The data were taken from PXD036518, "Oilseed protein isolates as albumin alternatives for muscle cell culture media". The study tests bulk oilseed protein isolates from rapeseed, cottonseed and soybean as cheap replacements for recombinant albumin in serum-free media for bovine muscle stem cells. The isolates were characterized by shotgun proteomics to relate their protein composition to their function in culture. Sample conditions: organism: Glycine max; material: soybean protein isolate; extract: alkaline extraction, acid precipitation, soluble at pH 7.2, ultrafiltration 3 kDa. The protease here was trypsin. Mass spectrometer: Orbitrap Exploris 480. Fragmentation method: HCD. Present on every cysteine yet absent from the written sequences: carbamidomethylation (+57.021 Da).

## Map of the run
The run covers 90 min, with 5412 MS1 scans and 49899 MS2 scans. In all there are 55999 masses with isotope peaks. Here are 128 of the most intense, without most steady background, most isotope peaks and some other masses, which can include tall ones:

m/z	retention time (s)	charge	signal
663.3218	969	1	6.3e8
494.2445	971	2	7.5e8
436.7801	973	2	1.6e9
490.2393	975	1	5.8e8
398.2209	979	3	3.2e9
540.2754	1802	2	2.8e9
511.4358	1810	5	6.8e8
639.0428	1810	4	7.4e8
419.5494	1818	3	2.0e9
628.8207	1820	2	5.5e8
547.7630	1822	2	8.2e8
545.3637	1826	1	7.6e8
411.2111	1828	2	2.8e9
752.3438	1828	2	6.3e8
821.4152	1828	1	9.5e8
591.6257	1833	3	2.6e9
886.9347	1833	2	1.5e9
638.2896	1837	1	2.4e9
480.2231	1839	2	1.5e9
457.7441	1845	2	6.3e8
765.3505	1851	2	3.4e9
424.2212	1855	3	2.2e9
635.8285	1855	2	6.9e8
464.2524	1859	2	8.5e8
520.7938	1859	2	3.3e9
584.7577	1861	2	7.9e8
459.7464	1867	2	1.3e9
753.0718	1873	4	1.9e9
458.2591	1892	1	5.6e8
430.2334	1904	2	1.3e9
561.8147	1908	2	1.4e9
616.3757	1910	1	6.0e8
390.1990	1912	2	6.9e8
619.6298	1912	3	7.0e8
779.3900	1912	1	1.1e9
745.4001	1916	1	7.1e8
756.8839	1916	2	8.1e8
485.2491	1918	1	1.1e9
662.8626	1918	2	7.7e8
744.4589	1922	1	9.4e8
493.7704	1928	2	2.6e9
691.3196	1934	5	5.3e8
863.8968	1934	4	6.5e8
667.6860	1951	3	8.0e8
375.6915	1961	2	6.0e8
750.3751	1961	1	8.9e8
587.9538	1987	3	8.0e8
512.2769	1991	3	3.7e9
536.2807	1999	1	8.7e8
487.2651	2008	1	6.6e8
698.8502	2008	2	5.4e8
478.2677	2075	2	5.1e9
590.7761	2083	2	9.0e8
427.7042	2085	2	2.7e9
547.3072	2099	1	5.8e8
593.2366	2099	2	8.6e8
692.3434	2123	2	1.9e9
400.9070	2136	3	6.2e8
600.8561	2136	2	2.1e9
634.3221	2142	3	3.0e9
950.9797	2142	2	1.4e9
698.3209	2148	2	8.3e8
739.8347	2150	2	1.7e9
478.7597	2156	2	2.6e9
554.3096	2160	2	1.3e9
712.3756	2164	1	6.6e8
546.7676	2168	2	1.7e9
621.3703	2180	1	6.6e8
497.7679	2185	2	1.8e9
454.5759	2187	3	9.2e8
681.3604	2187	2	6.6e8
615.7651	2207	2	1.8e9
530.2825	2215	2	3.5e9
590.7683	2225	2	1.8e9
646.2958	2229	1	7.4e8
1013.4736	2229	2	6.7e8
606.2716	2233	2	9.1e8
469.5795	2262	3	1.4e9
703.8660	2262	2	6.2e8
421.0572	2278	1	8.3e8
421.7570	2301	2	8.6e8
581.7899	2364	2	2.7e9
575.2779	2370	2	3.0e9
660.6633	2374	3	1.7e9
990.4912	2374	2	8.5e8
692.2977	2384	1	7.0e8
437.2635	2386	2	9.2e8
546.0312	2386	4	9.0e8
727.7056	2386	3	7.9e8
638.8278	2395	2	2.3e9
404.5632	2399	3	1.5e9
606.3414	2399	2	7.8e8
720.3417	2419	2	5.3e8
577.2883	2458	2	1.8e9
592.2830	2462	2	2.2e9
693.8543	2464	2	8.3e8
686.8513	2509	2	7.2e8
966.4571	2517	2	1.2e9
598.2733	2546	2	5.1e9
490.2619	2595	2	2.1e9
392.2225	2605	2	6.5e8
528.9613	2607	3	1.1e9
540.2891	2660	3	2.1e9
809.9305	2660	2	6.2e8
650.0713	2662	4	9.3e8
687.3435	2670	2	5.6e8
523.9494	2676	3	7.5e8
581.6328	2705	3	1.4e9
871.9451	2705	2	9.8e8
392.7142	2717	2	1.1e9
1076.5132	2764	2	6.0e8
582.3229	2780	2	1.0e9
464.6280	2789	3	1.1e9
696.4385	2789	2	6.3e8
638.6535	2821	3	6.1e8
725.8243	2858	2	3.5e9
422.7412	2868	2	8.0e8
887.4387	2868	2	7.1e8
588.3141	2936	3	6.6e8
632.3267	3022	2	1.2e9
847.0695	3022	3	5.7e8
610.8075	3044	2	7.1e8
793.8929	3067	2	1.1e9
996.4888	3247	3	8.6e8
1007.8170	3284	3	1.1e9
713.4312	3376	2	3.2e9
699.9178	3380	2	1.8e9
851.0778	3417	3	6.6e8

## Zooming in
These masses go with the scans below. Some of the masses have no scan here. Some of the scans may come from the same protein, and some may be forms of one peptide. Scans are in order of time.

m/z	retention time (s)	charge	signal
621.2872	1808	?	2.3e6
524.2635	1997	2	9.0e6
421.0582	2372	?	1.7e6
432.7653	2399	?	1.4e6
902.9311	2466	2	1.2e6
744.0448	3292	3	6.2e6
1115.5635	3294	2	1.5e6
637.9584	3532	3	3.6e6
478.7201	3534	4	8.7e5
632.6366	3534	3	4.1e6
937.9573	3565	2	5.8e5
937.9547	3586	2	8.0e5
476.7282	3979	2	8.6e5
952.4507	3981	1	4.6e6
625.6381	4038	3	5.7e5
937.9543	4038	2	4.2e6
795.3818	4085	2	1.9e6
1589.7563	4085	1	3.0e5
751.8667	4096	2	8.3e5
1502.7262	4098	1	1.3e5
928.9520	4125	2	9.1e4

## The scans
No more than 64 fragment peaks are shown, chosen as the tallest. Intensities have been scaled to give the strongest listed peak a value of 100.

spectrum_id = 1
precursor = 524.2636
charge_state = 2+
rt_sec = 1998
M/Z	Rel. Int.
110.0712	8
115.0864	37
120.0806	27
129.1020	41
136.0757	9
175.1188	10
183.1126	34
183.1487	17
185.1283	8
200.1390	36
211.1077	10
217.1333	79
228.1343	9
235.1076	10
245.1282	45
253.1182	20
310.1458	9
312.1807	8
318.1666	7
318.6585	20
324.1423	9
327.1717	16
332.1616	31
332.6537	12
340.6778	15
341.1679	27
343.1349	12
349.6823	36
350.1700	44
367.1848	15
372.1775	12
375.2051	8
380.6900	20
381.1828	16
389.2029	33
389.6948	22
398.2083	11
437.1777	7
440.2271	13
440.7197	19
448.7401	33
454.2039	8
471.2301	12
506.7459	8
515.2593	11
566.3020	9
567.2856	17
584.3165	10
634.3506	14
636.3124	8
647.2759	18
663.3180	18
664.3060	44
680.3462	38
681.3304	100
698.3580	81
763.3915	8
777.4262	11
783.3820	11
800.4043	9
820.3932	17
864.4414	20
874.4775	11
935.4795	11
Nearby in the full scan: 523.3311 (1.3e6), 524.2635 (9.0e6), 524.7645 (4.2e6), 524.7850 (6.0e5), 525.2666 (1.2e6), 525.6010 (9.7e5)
Assignments:
m/z 120.08: imm. F
m/z 200.14: a2
m/z 211.11: b2-NH3
m/z 217.13: internal PF-CO
m/z 228.13: b2
m/z 235.11: y2-H2O
m/z 245.13: internal PF
m/z 253.12: y2
m/z 332.16: y3-H2O
m/z 340.68: b6-H2O²⁺
m/z 341.17: b6-NH3²⁺
m/z 343.13: internal NNN
m/z 349.68: b6²⁺
m/z 350.17: y3
m/z 389.20: b7-H2O²⁺
m/z 389.69: b7-NH3²⁺
m/z 398.21: b7²⁺
m/z 471.23: internal KNNN
m/z 515.26: precursor-H2O²⁺
m/z 566.30: b5-H2O
m/z 567.29: b5-NH3
m/z 584.32: b5
m/z 680.35: b6-H2O
m/z 681.33: b6-NH3
m/z 698.36: b6
m/z 820.39: y7
Match: QVKNNNPFS (good)
Protein: Glycinin G2 (GY2, P04405) (or a close relative)

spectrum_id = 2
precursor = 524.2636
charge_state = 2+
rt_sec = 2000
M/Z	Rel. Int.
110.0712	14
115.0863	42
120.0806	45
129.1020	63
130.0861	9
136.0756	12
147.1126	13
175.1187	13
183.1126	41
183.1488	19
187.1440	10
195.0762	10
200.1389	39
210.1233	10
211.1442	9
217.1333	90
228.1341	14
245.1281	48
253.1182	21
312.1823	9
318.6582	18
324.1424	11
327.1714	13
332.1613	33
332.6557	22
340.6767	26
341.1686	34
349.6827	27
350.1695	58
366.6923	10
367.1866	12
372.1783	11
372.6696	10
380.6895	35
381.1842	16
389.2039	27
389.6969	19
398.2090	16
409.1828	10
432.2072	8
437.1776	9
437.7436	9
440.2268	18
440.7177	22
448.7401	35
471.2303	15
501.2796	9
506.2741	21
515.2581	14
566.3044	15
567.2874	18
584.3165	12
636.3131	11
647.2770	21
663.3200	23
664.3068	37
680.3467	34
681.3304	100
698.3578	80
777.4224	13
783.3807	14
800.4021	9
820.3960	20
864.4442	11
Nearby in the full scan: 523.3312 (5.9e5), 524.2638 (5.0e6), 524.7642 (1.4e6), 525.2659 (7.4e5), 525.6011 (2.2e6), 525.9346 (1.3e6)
The same precursor as scan 1 and at about the same time. Recurring here: scan 1's b2, b5, b6, b6²⁺, b7²⁺, y2, y3 and y7.
Assignments:
m/z 120.08: imm. F
m/z 200.14: a2
m/z 210.12: b2-H2O
m/z 217.13: internal PF-CO
m/z 228.13: b2
m/z 245.13: internal PF
m/z 253.12: y2
m/z 332.16: y3-H2O
m/z 340.68: b6-H2O²⁺
m/z 341.17: b6-NH3²⁺
m/z 349.68: b6²⁺
m/z 350.17: y3
m/z 389.20: b7-H2O²⁺
m/z 389.70: b7-NH3²⁺
m/z 398.21: b7²⁺
m/z 471.23: internal KNNN
m/z 515.26: precursor-H2O²⁺
m/z 566.30: b5-H2O
m/z 567.29: b5-NH3
m/z 584.32: b5
m/z 680.35: b6-H2O
m/z 681.33: b6-NH3
m/z 698.36: b6
m/z 820.40: y7
Match: QVKNNNPFS (good)
Protein: Glycinin G2 (GY2, P04405) (or a close relative)

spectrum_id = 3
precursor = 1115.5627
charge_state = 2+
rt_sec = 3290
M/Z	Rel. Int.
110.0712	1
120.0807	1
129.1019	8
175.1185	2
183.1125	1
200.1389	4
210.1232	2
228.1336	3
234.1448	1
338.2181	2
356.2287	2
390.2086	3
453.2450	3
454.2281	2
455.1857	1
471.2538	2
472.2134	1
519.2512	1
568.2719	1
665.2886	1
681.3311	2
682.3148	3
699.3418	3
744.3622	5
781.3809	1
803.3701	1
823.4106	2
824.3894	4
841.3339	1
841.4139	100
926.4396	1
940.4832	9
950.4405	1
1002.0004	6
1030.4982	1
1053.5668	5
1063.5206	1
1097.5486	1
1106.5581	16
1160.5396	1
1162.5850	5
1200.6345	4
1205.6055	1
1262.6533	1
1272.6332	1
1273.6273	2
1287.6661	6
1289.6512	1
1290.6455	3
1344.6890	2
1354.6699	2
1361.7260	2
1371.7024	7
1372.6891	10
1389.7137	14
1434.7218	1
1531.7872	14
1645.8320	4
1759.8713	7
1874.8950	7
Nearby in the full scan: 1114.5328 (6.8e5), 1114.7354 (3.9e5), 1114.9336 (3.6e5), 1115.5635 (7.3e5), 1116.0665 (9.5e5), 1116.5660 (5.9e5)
Assignments:
m/z 120.08: imm. F
m/z 175.12: y1
m/z 200.14: a2
m/z 210.12: b2-H2O
m/z 228.13: b2
m/z 338.22: b3-H2O
m/z 356.23: b3
m/z 390.21: y3
m/z 453.25: b4-H2O
m/z 454.23: b4-NH3
m/z 471.25: b4
m/z 472.21: internal KN(deam)NN
m/z 519.25: y4
m/z 568.27: b5-NH3
m/z 681.33: b6-H2O
m/z 682.31: b6-NH3
m/z 699.34: b6
m/z 744.36: y6
m/z 823.41: y14²⁺
m/z 824.39: y7-NH3
m/z 841.41: y7
m/z 926.44: b8-NH3
m/z 940.48: y8
m/z 1002.00: y17²⁺
m/z 1030.50: b9
m/z 1053.57: y9
m/z 1106.56: precursor-H2O²⁺
m/z 1160.54: b10-NH3
m/z 1200.63: y10
m/z 1262.65: a11
m/z 1272.63: b11-H2O
m/z 1273.63: b11-NH3
m/z 1287.67: y11
m/z 1290.65: b11
m/z 1361.73: a12
m/z 1371.70: b12-H2O
m/z 1372.69: b12-NH3
m/z 1389.71: b12
m/z 1434.72: y12
m/z 1531.79: y13
m/z 1645.83: y14
m/z 1759.87: y15
m/z 1874.90: y16
Match: QVKN(deam)NNPFSFLVPPQESQR (firm)
Protein: Glycinin G2 (GY2, P04405)

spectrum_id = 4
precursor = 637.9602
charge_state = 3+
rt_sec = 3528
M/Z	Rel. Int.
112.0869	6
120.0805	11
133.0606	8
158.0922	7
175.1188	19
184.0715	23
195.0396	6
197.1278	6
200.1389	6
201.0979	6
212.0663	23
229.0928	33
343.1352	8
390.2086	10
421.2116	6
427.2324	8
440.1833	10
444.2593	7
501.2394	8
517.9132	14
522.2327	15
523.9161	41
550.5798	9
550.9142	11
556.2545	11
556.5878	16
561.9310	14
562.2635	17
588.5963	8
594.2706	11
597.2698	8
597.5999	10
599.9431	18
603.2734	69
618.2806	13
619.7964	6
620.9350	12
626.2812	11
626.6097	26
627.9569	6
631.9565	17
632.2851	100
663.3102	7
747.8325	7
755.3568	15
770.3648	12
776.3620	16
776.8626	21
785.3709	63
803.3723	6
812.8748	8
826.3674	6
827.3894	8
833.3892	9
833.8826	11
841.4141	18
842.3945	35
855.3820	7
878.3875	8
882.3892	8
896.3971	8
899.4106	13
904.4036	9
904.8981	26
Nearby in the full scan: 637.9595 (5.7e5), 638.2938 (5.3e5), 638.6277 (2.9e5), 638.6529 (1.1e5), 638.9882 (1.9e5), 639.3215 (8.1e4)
Assignments: -
Match: no reliable match

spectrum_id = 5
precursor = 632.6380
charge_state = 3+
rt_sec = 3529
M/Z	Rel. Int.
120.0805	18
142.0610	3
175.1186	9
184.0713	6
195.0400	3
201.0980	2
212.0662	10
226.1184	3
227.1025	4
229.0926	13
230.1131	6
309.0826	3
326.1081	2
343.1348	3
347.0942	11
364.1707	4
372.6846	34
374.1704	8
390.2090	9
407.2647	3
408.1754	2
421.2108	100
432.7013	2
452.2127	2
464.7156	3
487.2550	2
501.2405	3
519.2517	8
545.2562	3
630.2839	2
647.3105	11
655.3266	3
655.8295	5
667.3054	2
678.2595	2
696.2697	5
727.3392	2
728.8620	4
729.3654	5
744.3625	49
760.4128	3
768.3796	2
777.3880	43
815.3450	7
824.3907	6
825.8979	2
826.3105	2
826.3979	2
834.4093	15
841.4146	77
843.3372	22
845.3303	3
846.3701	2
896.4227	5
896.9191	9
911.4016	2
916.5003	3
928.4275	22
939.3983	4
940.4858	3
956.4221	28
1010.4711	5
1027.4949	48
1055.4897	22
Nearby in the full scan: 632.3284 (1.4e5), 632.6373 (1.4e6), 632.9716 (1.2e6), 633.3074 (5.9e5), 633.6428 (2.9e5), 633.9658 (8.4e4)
Assignments: -
Match: no peptide assigned

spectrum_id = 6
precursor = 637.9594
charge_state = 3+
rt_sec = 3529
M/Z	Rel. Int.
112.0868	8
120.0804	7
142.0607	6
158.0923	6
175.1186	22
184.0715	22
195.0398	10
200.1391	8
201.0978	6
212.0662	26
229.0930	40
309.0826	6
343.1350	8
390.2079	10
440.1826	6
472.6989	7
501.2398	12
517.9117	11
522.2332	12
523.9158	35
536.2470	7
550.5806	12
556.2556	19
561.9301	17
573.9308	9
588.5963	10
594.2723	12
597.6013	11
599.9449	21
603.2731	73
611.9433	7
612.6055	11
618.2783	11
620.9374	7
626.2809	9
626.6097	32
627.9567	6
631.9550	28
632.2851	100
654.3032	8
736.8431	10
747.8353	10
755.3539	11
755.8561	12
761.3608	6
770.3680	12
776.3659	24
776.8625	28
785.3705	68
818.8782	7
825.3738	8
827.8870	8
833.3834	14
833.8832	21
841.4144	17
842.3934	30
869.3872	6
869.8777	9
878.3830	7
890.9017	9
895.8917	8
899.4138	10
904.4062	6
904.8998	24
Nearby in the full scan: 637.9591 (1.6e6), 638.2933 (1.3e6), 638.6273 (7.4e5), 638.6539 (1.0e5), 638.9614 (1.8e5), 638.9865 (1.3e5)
Assignments:
m/z 112.09: imm. R-NH3
m/z 120.08: imm. F
m/z 158.09: y1-NH3
m/z 175.12: y1
m/z 201.10: a2
m/z 212.07: b2-NH3
m/z 229.09: b2
m/z 343.14: b3
m/z 390.21: y3
m/z 440.18: b4
m/z 523.92: y13³⁺
m/z 561.93: y14³⁺
m/z 599.94: y15³⁺
m/z 631.96: precursor-H2O³⁺
m/z 632.29: precursor-NH3³⁺
m/z 654.30: y11-H2O²⁺
m/z 736.84: y12²⁺
m/z 776.37: y13-H2O²⁺
m/z 776.86: y13-NH3²⁺
m/z 785.37: y13²⁺
m/z 833.38: y14-H2O²⁺
m/z 833.88: y14-NH3²⁺
m/z 842.39: y14²⁺
m/z 890.90: y15-NH3²⁺
m/z 899.41: y15²⁺
Match: NNNPFSFLVPPQESQR with a calcium ion in place of two protons (+37.947 Da); the site is not settled (tentative)
Protein: Glycinin G2 (GY2, P04405), if the peptide is right

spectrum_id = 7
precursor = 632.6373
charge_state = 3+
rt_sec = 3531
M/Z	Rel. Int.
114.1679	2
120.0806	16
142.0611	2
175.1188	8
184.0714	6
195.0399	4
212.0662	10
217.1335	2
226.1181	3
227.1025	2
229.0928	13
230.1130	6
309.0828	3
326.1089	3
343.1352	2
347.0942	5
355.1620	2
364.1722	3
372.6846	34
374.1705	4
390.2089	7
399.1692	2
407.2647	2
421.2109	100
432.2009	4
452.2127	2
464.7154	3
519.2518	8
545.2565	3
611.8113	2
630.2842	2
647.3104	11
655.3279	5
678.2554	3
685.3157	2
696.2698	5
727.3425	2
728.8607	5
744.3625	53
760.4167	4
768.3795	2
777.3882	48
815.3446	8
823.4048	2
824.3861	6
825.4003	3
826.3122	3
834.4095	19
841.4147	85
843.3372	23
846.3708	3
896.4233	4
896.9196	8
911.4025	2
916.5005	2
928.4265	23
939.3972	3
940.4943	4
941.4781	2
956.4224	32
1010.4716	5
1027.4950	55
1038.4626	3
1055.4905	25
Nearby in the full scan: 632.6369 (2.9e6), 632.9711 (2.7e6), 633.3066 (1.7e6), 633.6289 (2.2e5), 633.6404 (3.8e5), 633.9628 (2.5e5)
Assignments: -
Match: unknown

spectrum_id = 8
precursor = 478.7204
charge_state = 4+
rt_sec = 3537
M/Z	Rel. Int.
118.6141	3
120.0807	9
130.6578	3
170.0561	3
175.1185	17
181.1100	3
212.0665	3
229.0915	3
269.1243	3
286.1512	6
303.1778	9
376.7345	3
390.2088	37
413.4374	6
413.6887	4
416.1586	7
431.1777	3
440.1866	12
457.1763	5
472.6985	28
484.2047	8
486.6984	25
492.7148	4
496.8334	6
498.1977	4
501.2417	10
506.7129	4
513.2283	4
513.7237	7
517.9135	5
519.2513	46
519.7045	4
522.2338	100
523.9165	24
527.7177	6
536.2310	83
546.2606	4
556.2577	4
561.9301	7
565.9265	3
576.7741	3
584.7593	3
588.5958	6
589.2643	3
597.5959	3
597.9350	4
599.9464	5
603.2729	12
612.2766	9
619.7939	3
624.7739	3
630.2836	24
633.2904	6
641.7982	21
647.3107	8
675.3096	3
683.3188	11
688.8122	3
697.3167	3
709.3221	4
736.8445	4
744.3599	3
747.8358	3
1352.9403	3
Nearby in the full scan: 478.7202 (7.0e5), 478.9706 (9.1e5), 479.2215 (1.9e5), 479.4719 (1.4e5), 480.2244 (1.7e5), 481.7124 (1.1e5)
Assignments: -
Match: not identified

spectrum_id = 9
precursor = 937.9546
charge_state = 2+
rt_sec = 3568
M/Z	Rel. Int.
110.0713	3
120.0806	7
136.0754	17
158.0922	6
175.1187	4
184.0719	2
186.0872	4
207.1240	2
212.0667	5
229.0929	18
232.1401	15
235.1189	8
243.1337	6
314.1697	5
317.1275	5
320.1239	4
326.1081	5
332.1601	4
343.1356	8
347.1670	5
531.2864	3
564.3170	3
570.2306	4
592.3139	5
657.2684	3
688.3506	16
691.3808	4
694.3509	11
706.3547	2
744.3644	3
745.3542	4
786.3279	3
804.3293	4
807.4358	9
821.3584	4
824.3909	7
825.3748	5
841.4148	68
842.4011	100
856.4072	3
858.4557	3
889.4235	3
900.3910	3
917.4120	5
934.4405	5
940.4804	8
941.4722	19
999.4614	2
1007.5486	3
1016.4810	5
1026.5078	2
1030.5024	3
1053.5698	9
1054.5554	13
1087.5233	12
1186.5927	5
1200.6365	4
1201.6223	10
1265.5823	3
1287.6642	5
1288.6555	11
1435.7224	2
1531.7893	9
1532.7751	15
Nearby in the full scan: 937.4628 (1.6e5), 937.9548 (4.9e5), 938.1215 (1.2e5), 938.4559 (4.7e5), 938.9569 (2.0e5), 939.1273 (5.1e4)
Assignments:
m/z 120.08: imm. F
m/z 158.09: y1-NH3
m/z 175.12: y1
m/z 212.07: b2-NH3
m/z 229.09: b2
m/z 326.11: b3-NH3
m/z 332.16: internal PFS
m/z 343.14: b3
m/z 570.23: b5-NH3
m/z 592.31: y10-H2O²⁺
m/z 657.27: b6-NH3
m/z 691.38: internal PFSFLV
m/z 745.35: y6
m/z 804.33: b7-NH3
m/z 821.36: b7
m/z 824.39: y7-H2O
m/z 825.37: y7-NH3
m/z 842.40: y7
m/z 917.41: b8-NH3
m/z 934.44: b8
m/z 941.47: y8
m/z 1016.48: b9-NH3
m/z 1054.56: y9
m/z 1201.62: y10
m/z 1288.66: y11
m/z 1435.72: y12
m/z 1532.78: y13
Match: NNNPFSFLVPPQESQ(deam)R (tentative); alternatively NNNPFSFLVPPQ(deam)ESQR (tentative)
Too few site-determining ions to place the modification firmly.
Protein: Glycinin G2 (GY2, P04405)

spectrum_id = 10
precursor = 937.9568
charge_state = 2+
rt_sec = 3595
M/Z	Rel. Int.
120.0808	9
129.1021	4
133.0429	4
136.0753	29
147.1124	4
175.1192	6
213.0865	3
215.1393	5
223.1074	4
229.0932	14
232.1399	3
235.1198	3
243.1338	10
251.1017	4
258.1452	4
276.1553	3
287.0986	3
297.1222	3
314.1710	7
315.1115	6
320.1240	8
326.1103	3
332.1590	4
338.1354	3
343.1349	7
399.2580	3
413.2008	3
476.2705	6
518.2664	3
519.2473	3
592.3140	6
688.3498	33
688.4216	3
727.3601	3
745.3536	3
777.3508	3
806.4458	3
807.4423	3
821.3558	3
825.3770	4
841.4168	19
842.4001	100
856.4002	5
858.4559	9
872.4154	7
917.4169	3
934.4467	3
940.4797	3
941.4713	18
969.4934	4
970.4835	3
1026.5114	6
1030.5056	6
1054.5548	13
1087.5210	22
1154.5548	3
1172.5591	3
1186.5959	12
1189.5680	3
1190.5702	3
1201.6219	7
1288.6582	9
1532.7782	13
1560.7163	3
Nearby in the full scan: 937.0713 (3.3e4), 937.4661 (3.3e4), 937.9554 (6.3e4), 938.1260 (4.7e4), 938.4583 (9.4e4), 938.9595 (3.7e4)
Assignments:
m/z 120.08: imm. F
m/z 175.12: y1
m/z 229.09: b2
m/z 326.11: b3-NH3
m/z 332.16: internal PFS
m/z 343.13: b3
m/z 519.25: y4
m/z 592.31: y10-H2O²⁺
m/z 745.35: y6
m/z 821.36: b7
m/z 825.38: y7-NH3
m/z 842.40: y7
m/z 872.42: y15-NH3²⁺
m/z 917.42: b8-NH3
m/z 934.45: b8
m/z 941.47: y8
m/z 1054.55: y9
m/z 1201.62: y10
m/z 1288.66: y11
m/z 1532.78: y13
Match: NNNPFSFLVPPQ(deam)ESQR (fair); alternatively NNNPFSFLVPPQESQ(deam)R (speculative)
Too few site-determining ions to place the modification firmly.
Protein: Glycinin G2 (GY2, P04405)

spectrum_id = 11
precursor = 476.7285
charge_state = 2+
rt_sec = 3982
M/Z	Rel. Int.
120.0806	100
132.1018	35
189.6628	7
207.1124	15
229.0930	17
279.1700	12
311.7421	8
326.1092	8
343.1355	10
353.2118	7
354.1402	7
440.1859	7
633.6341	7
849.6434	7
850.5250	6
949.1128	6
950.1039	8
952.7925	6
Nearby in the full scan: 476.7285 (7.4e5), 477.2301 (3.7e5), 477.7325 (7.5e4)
Assignments:
m/z 120.08: imm. F
m/z 132.10: y1
m/z 229.09: b2
m/z 279.17: y2
m/z 326.11: b3-NH3
m/z 343.14: b3
m/z 440.19: b4
Match: NNNPFSFL (firm)
Protein: Glycinin G2 (GY2, P04405) (or a close relative)

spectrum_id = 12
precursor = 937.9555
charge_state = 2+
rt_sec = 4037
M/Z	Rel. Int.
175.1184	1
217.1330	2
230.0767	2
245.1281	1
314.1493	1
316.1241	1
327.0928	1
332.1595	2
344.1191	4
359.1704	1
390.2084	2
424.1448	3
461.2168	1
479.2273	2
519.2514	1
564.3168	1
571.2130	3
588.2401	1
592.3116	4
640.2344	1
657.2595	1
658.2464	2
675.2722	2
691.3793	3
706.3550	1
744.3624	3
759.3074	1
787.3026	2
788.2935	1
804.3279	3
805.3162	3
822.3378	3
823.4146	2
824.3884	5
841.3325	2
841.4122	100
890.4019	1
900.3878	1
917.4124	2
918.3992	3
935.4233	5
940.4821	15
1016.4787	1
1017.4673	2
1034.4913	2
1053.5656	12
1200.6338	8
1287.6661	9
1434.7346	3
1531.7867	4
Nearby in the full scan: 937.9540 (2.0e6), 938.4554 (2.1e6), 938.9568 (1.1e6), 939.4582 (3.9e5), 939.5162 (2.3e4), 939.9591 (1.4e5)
Against scan 3, this peptide measures about 355.21 Da lighter. Recurring here: scan 3's y7, y8, y9, y10, y11, y12, y13 and y14²⁺. Shifted by that mass: scan 3's b6 to 344.12 (b3 here), b9 to 675.27 (b6 here), b11 to 935.42 (b8 here), b12 to 1034.49 (b9 here).
Assignments:
m/z 175.12: y1
m/z 217.13: internal PF-CO
m/z 230.08: b2
m/z 245.13: internal PF
m/z 314.15: internal PFS-H2O
m/z 316.12: a3
m/z 327.09: b3-NH3
m/z 332.16: internal PFS
m/z 344.12: b3
m/z 359.17: internal NPF
m/z 390.21: y3
m/z 424.14: b4-NH3
m/z 479.23: internal PFSF
m/z 519.25: y4
m/z 571.21: b5-NH3
m/z 588.24: b5
m/z 592.31: y10-NH3²⁺
m/z 657.26: b6-H2O
m/z 658.25: b6-NH3
m/z 675.27: b6
m/z 691.38: internal PFSFLV
m/z 744.36: y6
m/z 804.33: b7-H2O
m/z 805.32: b7-NH3
m/z 822.34: b7
m/z 823.41: y14²⁺
m/z 824.39: y7-NH3
m/z 841.41: y7
m/z 917.41: b8-H2O
m/z 918.40: b8-NH3
m/z 935.42: b8
m/z 940.48: y8
m/z 1016.48: b9-H2O
m/z 1017.47: b9-NH3
m/z 1034.49: b9
m/z 1053.57: y9
m/z 1200.63: y10
m/z 1287.67: y11
m/z 1434.73: y12
m/z 1531.79: y13
Match: NN(deam)NPFSFLVPPQESQR (good); alternatively N(deam)NNPFSFLVPPQESQR (speculative)
Too few site-determining ions to place the modification firmly.
Protein: Glycinin G2 (GY2, P04405)

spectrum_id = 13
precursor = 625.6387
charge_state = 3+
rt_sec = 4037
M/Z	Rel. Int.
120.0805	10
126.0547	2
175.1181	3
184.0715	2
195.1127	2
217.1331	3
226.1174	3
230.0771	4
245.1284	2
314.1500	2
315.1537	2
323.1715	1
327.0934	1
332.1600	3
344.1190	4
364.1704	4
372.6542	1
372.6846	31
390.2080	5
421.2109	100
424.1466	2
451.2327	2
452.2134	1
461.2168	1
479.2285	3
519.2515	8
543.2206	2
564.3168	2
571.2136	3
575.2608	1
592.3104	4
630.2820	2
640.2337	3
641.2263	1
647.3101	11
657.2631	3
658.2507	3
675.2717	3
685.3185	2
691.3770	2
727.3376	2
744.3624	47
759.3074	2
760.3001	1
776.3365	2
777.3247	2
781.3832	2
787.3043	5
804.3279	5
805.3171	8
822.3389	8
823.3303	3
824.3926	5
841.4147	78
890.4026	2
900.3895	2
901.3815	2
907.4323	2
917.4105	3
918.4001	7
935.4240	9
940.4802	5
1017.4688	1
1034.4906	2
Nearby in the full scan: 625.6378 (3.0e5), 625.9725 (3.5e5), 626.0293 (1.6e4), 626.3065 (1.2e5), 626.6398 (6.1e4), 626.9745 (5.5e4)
Same neutral mass as scan 12, at another charge and at about the same time. Recurring here: scan 12's b8, b9, y1, y3, y4, y6, y7 and y8.
Assignments:
m/z 120.08: imm. F
m/z 175.12: y1
m/z 195.11: internal PP
m/z 217.13: internal PF-CO
m/z 226.12: internal PQ
m/z 230.08: b2
m/z 245.13: internal PF
m/z 314.15: internal PFS-H2O
m/z 315.15: y5-H2O²⁺
m/z 323.17: internal PPQ
m/z 327.09: b3-NH3
m/z 332.16: internal PFS
m/z 344.12: b3
m/z 364.17: y6-NH3²⁺
m/z 372.68: y6²⁺
m/z 390.21: y3
m/z 421.21: y7²⁺
m/z 424.15: b4-NH3
m/z 452.21: internal PPQE
m/z 479.23: internal PFSF
m/z 519.25: y4
m/z 571.21: b5-NH3
m/z 592.31: y10-NH3²⁺
m/z 630.28: y5-NH3
m/z 647.31: y5
m/z 657.26: b6-H2O
m/z 658.25: b6-NH3
m/z 675.27: b6
m/z 691.38: internal PFSFLV
m/z 727.34: y6-NH3
m/z 744.36: y6
m/z 804.33: b7-H2O
m/z 805.32: b7-NH3
m/z 822.34: b7
m/z 824.39: y7-NH3
m/z 841.41: y7
m/z 907.43: a8
m/z 917.41: b8-H2O
m/z 918.40: b8-NH3
m/z 935.42: b8
m/z 940.48: y8
m/z 1017.47: b9-NH3
m/z 1034.49: b9
Match: NN(deam)NPFSFLVPPQESQR (good); alternatively N(deam)NNPFSFLVPPQESQR (speculative)
Too few site-determining ions to place the modification firmly.
Protein: Glycinin G2 (GY2, P04405)

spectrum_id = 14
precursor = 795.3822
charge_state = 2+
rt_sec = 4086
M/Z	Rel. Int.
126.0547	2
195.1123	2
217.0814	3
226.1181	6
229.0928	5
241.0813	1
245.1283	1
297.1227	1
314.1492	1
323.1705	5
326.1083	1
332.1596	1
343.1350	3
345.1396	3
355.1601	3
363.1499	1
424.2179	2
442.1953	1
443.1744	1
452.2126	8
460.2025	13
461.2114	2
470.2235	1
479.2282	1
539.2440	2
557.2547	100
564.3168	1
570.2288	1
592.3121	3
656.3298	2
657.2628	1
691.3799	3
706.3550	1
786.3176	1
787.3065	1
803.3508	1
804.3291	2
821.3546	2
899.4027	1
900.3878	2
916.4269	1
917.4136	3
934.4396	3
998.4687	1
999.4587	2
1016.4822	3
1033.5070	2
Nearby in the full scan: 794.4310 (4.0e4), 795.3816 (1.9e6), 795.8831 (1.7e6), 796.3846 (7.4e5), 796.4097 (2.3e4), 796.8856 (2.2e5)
Assignments:
m/z 195.11: internal PP
m/z 217.08: y2-H2O
m/z 226.12: internal PQ
m/z 229.09: b2
m/z 245.13: internal PF
m/z 314.15: internal PFS-H2O
m/z 323.17: internal PPQ
m/z 326.11: b3-NH3
m/z 332.16: internal PFS
m/z 343.14: b3
m/z 345.14: y3-H2O
m/z 355.16: internal PQE
m/z 363.15: y3
m/z 442.20: y4-H2O
m/z 443.17: y4-NH3
m/z 452.21: internal PPQE
m/z 460.20: y4
m/z 479.23: internal PFSF
m/z 539.24: y5-H2O
m/z 557.25: y5
m/z 570.23: b5-NH3
m/z 592.31: internal PFSFL
m/z 657.26: b6-NH3
m/z 691.38: internal PFSFLV
m/z 803.35: b7-H2O
m/z 804.33: b7-NH3
m/z 821.35: b7
m/z 916.43: b8-H2O
m/z 917.41: b8-NH3
m/z 934.44: b8
m/z 1016.48: b9-NH3
m/z 1033.51: b9
Match: NNNPFSFLVPPQES (firm)
Protein: Glycinin G2 (GY2, P04405)

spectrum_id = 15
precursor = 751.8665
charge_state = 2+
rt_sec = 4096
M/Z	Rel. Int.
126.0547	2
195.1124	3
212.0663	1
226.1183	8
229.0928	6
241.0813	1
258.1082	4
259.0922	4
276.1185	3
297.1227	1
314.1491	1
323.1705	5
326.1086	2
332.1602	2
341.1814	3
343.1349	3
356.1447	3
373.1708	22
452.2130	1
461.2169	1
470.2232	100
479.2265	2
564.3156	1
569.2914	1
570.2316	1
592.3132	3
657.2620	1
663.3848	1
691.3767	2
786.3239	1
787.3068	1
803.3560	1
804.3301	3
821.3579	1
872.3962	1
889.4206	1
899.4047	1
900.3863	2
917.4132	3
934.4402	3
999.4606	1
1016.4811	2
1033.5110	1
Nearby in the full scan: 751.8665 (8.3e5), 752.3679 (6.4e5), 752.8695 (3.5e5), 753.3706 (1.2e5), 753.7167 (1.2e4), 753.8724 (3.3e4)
Compared with scan 14, the neutral mass is about 87.03 Da lighter. The peaks in common include scan 14's b2, b3, b7, b8 and b9. Shifted by that mass: that scan's y3 to 276.12 (y2 here), y4 to 373.17 (y3 here), y5 to 470.22 (y4 here).
Assignments:
m/z 195.11: internal PP
m/z 212.07: b2-NH3
m/z 226.12: internal PQ
m/z 229.09: b2
m/z 258.11: y2-H2O
m/z 259.09: y2-NH3
m/z 276.12: y2
m/z 314.15: internal PFS-H2O
m/z 323.17: internal PPQ
m/z 326.11: b3-NH3
m/z 332.16: internal PFS
m/z 343.13: b3
m/z 356.14: y3-NH3
m/z 373.17: y3
m/z 452.21: y4-H2O
m/z 470.22: y4
m/z 479.23: internal PFSF
m/z 569.29: y5
m/z 570.23: b5-NH3
m/z 592.31: internal PFSFL
m/z 657.26: b6-NH3
m/z 691.38: internal PFSFLV
m/z 804.33: b7-NH3
m/z 821.36: b7
m/z 917.41: b8-NH3
m/z 934.44: b8
m/z 1016.48: b9-NH3
m/z 1033.51: b9
Match: NNNPFSFLVPPQE (firm)
Protein: Glycinin G2 (GY2, P04405)

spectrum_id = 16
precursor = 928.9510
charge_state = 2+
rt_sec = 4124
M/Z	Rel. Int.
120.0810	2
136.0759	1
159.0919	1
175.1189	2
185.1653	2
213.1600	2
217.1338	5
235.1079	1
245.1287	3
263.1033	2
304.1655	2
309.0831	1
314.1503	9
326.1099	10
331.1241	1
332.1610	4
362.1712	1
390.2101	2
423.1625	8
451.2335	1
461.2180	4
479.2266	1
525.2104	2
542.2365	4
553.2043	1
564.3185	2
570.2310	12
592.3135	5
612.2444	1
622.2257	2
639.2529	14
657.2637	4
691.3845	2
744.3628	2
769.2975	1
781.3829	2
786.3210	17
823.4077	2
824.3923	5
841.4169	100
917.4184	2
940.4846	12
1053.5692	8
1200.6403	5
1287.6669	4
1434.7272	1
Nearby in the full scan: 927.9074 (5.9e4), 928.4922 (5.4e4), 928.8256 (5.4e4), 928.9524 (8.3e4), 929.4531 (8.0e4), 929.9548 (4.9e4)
Relative to scan 13, the neutral mass is about 18.01 Da lighter. The peaks in common include that scan's y1, y3, y6, y7 and y8. Moved by the same mass: scan 13's b3 to 326.11, b6 to 657.26, b8 to 917.42.
Assignments:
m/z 120.08: imm. F
m/z 175.12: y1
m/z 185.17: internal LV-CO
m/z 213.16: internal LV
m/z 217.13: internal PF-CO
m/z 235.11: internal FS
m/z 245.13: internal PF
m/z 309.08: b3-NH3
m/z 314.15: internal PFS-H2O
m/z 326.11: b3
m/z 332.16: internal PFS
m/z 390.21: y3
m/z 423.16: b4
m/z 479.23: internal PFSF
m/z 542.24: a5
m/z 553.20: b5-NH3
m/z 570.23: b5
m/z 592.31: y10-NH3²⁺
m/z 639.25: b6-H2O
m/z 657.26: b6
m/z 691.38: internal PFSFLV
m/z 744.36: y6
m/z 786.32: b7-H2O
m/z 823.41: y7-H2O
m/z 824.39: y7-NH3
m/z 841.42: y7
m/z 917.42: b8
m/z 940.48: y8
m/z 1053.57: y9
m/z 1200.64: y10
m/z 1287.67: y11
m/z 1434.73: y12
Match: NNN(-nh3)PFSFLVPPQESQR (tentative); alternatively N(-nh3)NNPFSFLVPPQESQR (speculative); alternatively NN(-nh3)NPFSFLVPPQESQR (speculative)
Too few site-determining ions to place the modification firmly.
Protein: Glycinin G2 (GY2, P04405), if the peptide is right

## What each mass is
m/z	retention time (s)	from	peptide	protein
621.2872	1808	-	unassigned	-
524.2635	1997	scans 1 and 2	QVKNNNPFS	GY2 (or a close relative)
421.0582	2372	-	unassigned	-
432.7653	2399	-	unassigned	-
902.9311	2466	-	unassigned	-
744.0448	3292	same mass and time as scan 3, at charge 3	QVKN(deam)NNPFSFLVPPQESQR	GY2
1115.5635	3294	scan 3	QVKN(deam)NNPFSFLVPPQESQR	GY2
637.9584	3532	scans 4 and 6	NNNPFSFLVPPQESQR, carrying a calcium ion in place of two protons (+37.947 Da) at an undetermined site (only a guess)	GY2, if the peptide is right
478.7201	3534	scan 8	unassigned	-
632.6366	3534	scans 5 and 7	unassigned	-
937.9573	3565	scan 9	NNNPFSFLVPPQESQ(deam)R (site uncertain)	GY2
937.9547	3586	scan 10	NNNPFSFLVPPQ(deam)ESQR (site uncertain)	GY2
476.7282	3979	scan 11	NNNPFSFL	GY2 (or a close relative)
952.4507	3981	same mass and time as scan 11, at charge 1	NNNPFSFL	GY2 (or a close relative)
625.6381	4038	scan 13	NN(deam)NPFSFLVPPQESQR (site uncertain)	GY2
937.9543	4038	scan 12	NN(deam)NPFSFLVPPQESQR (site uncertain)	GY2
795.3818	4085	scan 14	NNNPFSFLVPPQES	GY2
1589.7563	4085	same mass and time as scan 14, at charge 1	NNNPFSFLVPPQES	GY2
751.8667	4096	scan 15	NNNPFSFLVPPQE	GY2
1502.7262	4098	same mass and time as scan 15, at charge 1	NNNPFSFLVPPQE	GY2
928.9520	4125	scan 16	NNN(-nh3)PFSFLVPPQESQR (uncertain)	GY2, if the peptide is right

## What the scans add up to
- Scans 1, 2, 3, 9, 10, 11, 12, 13, 14 and 15: 6 peptides of Glycinin G2 (GY2, P04405). These scans cover residues 463-481 of its 485 residues. 2 of the peptides could also come from a close relative. Scans 6 and 16 may belong here too.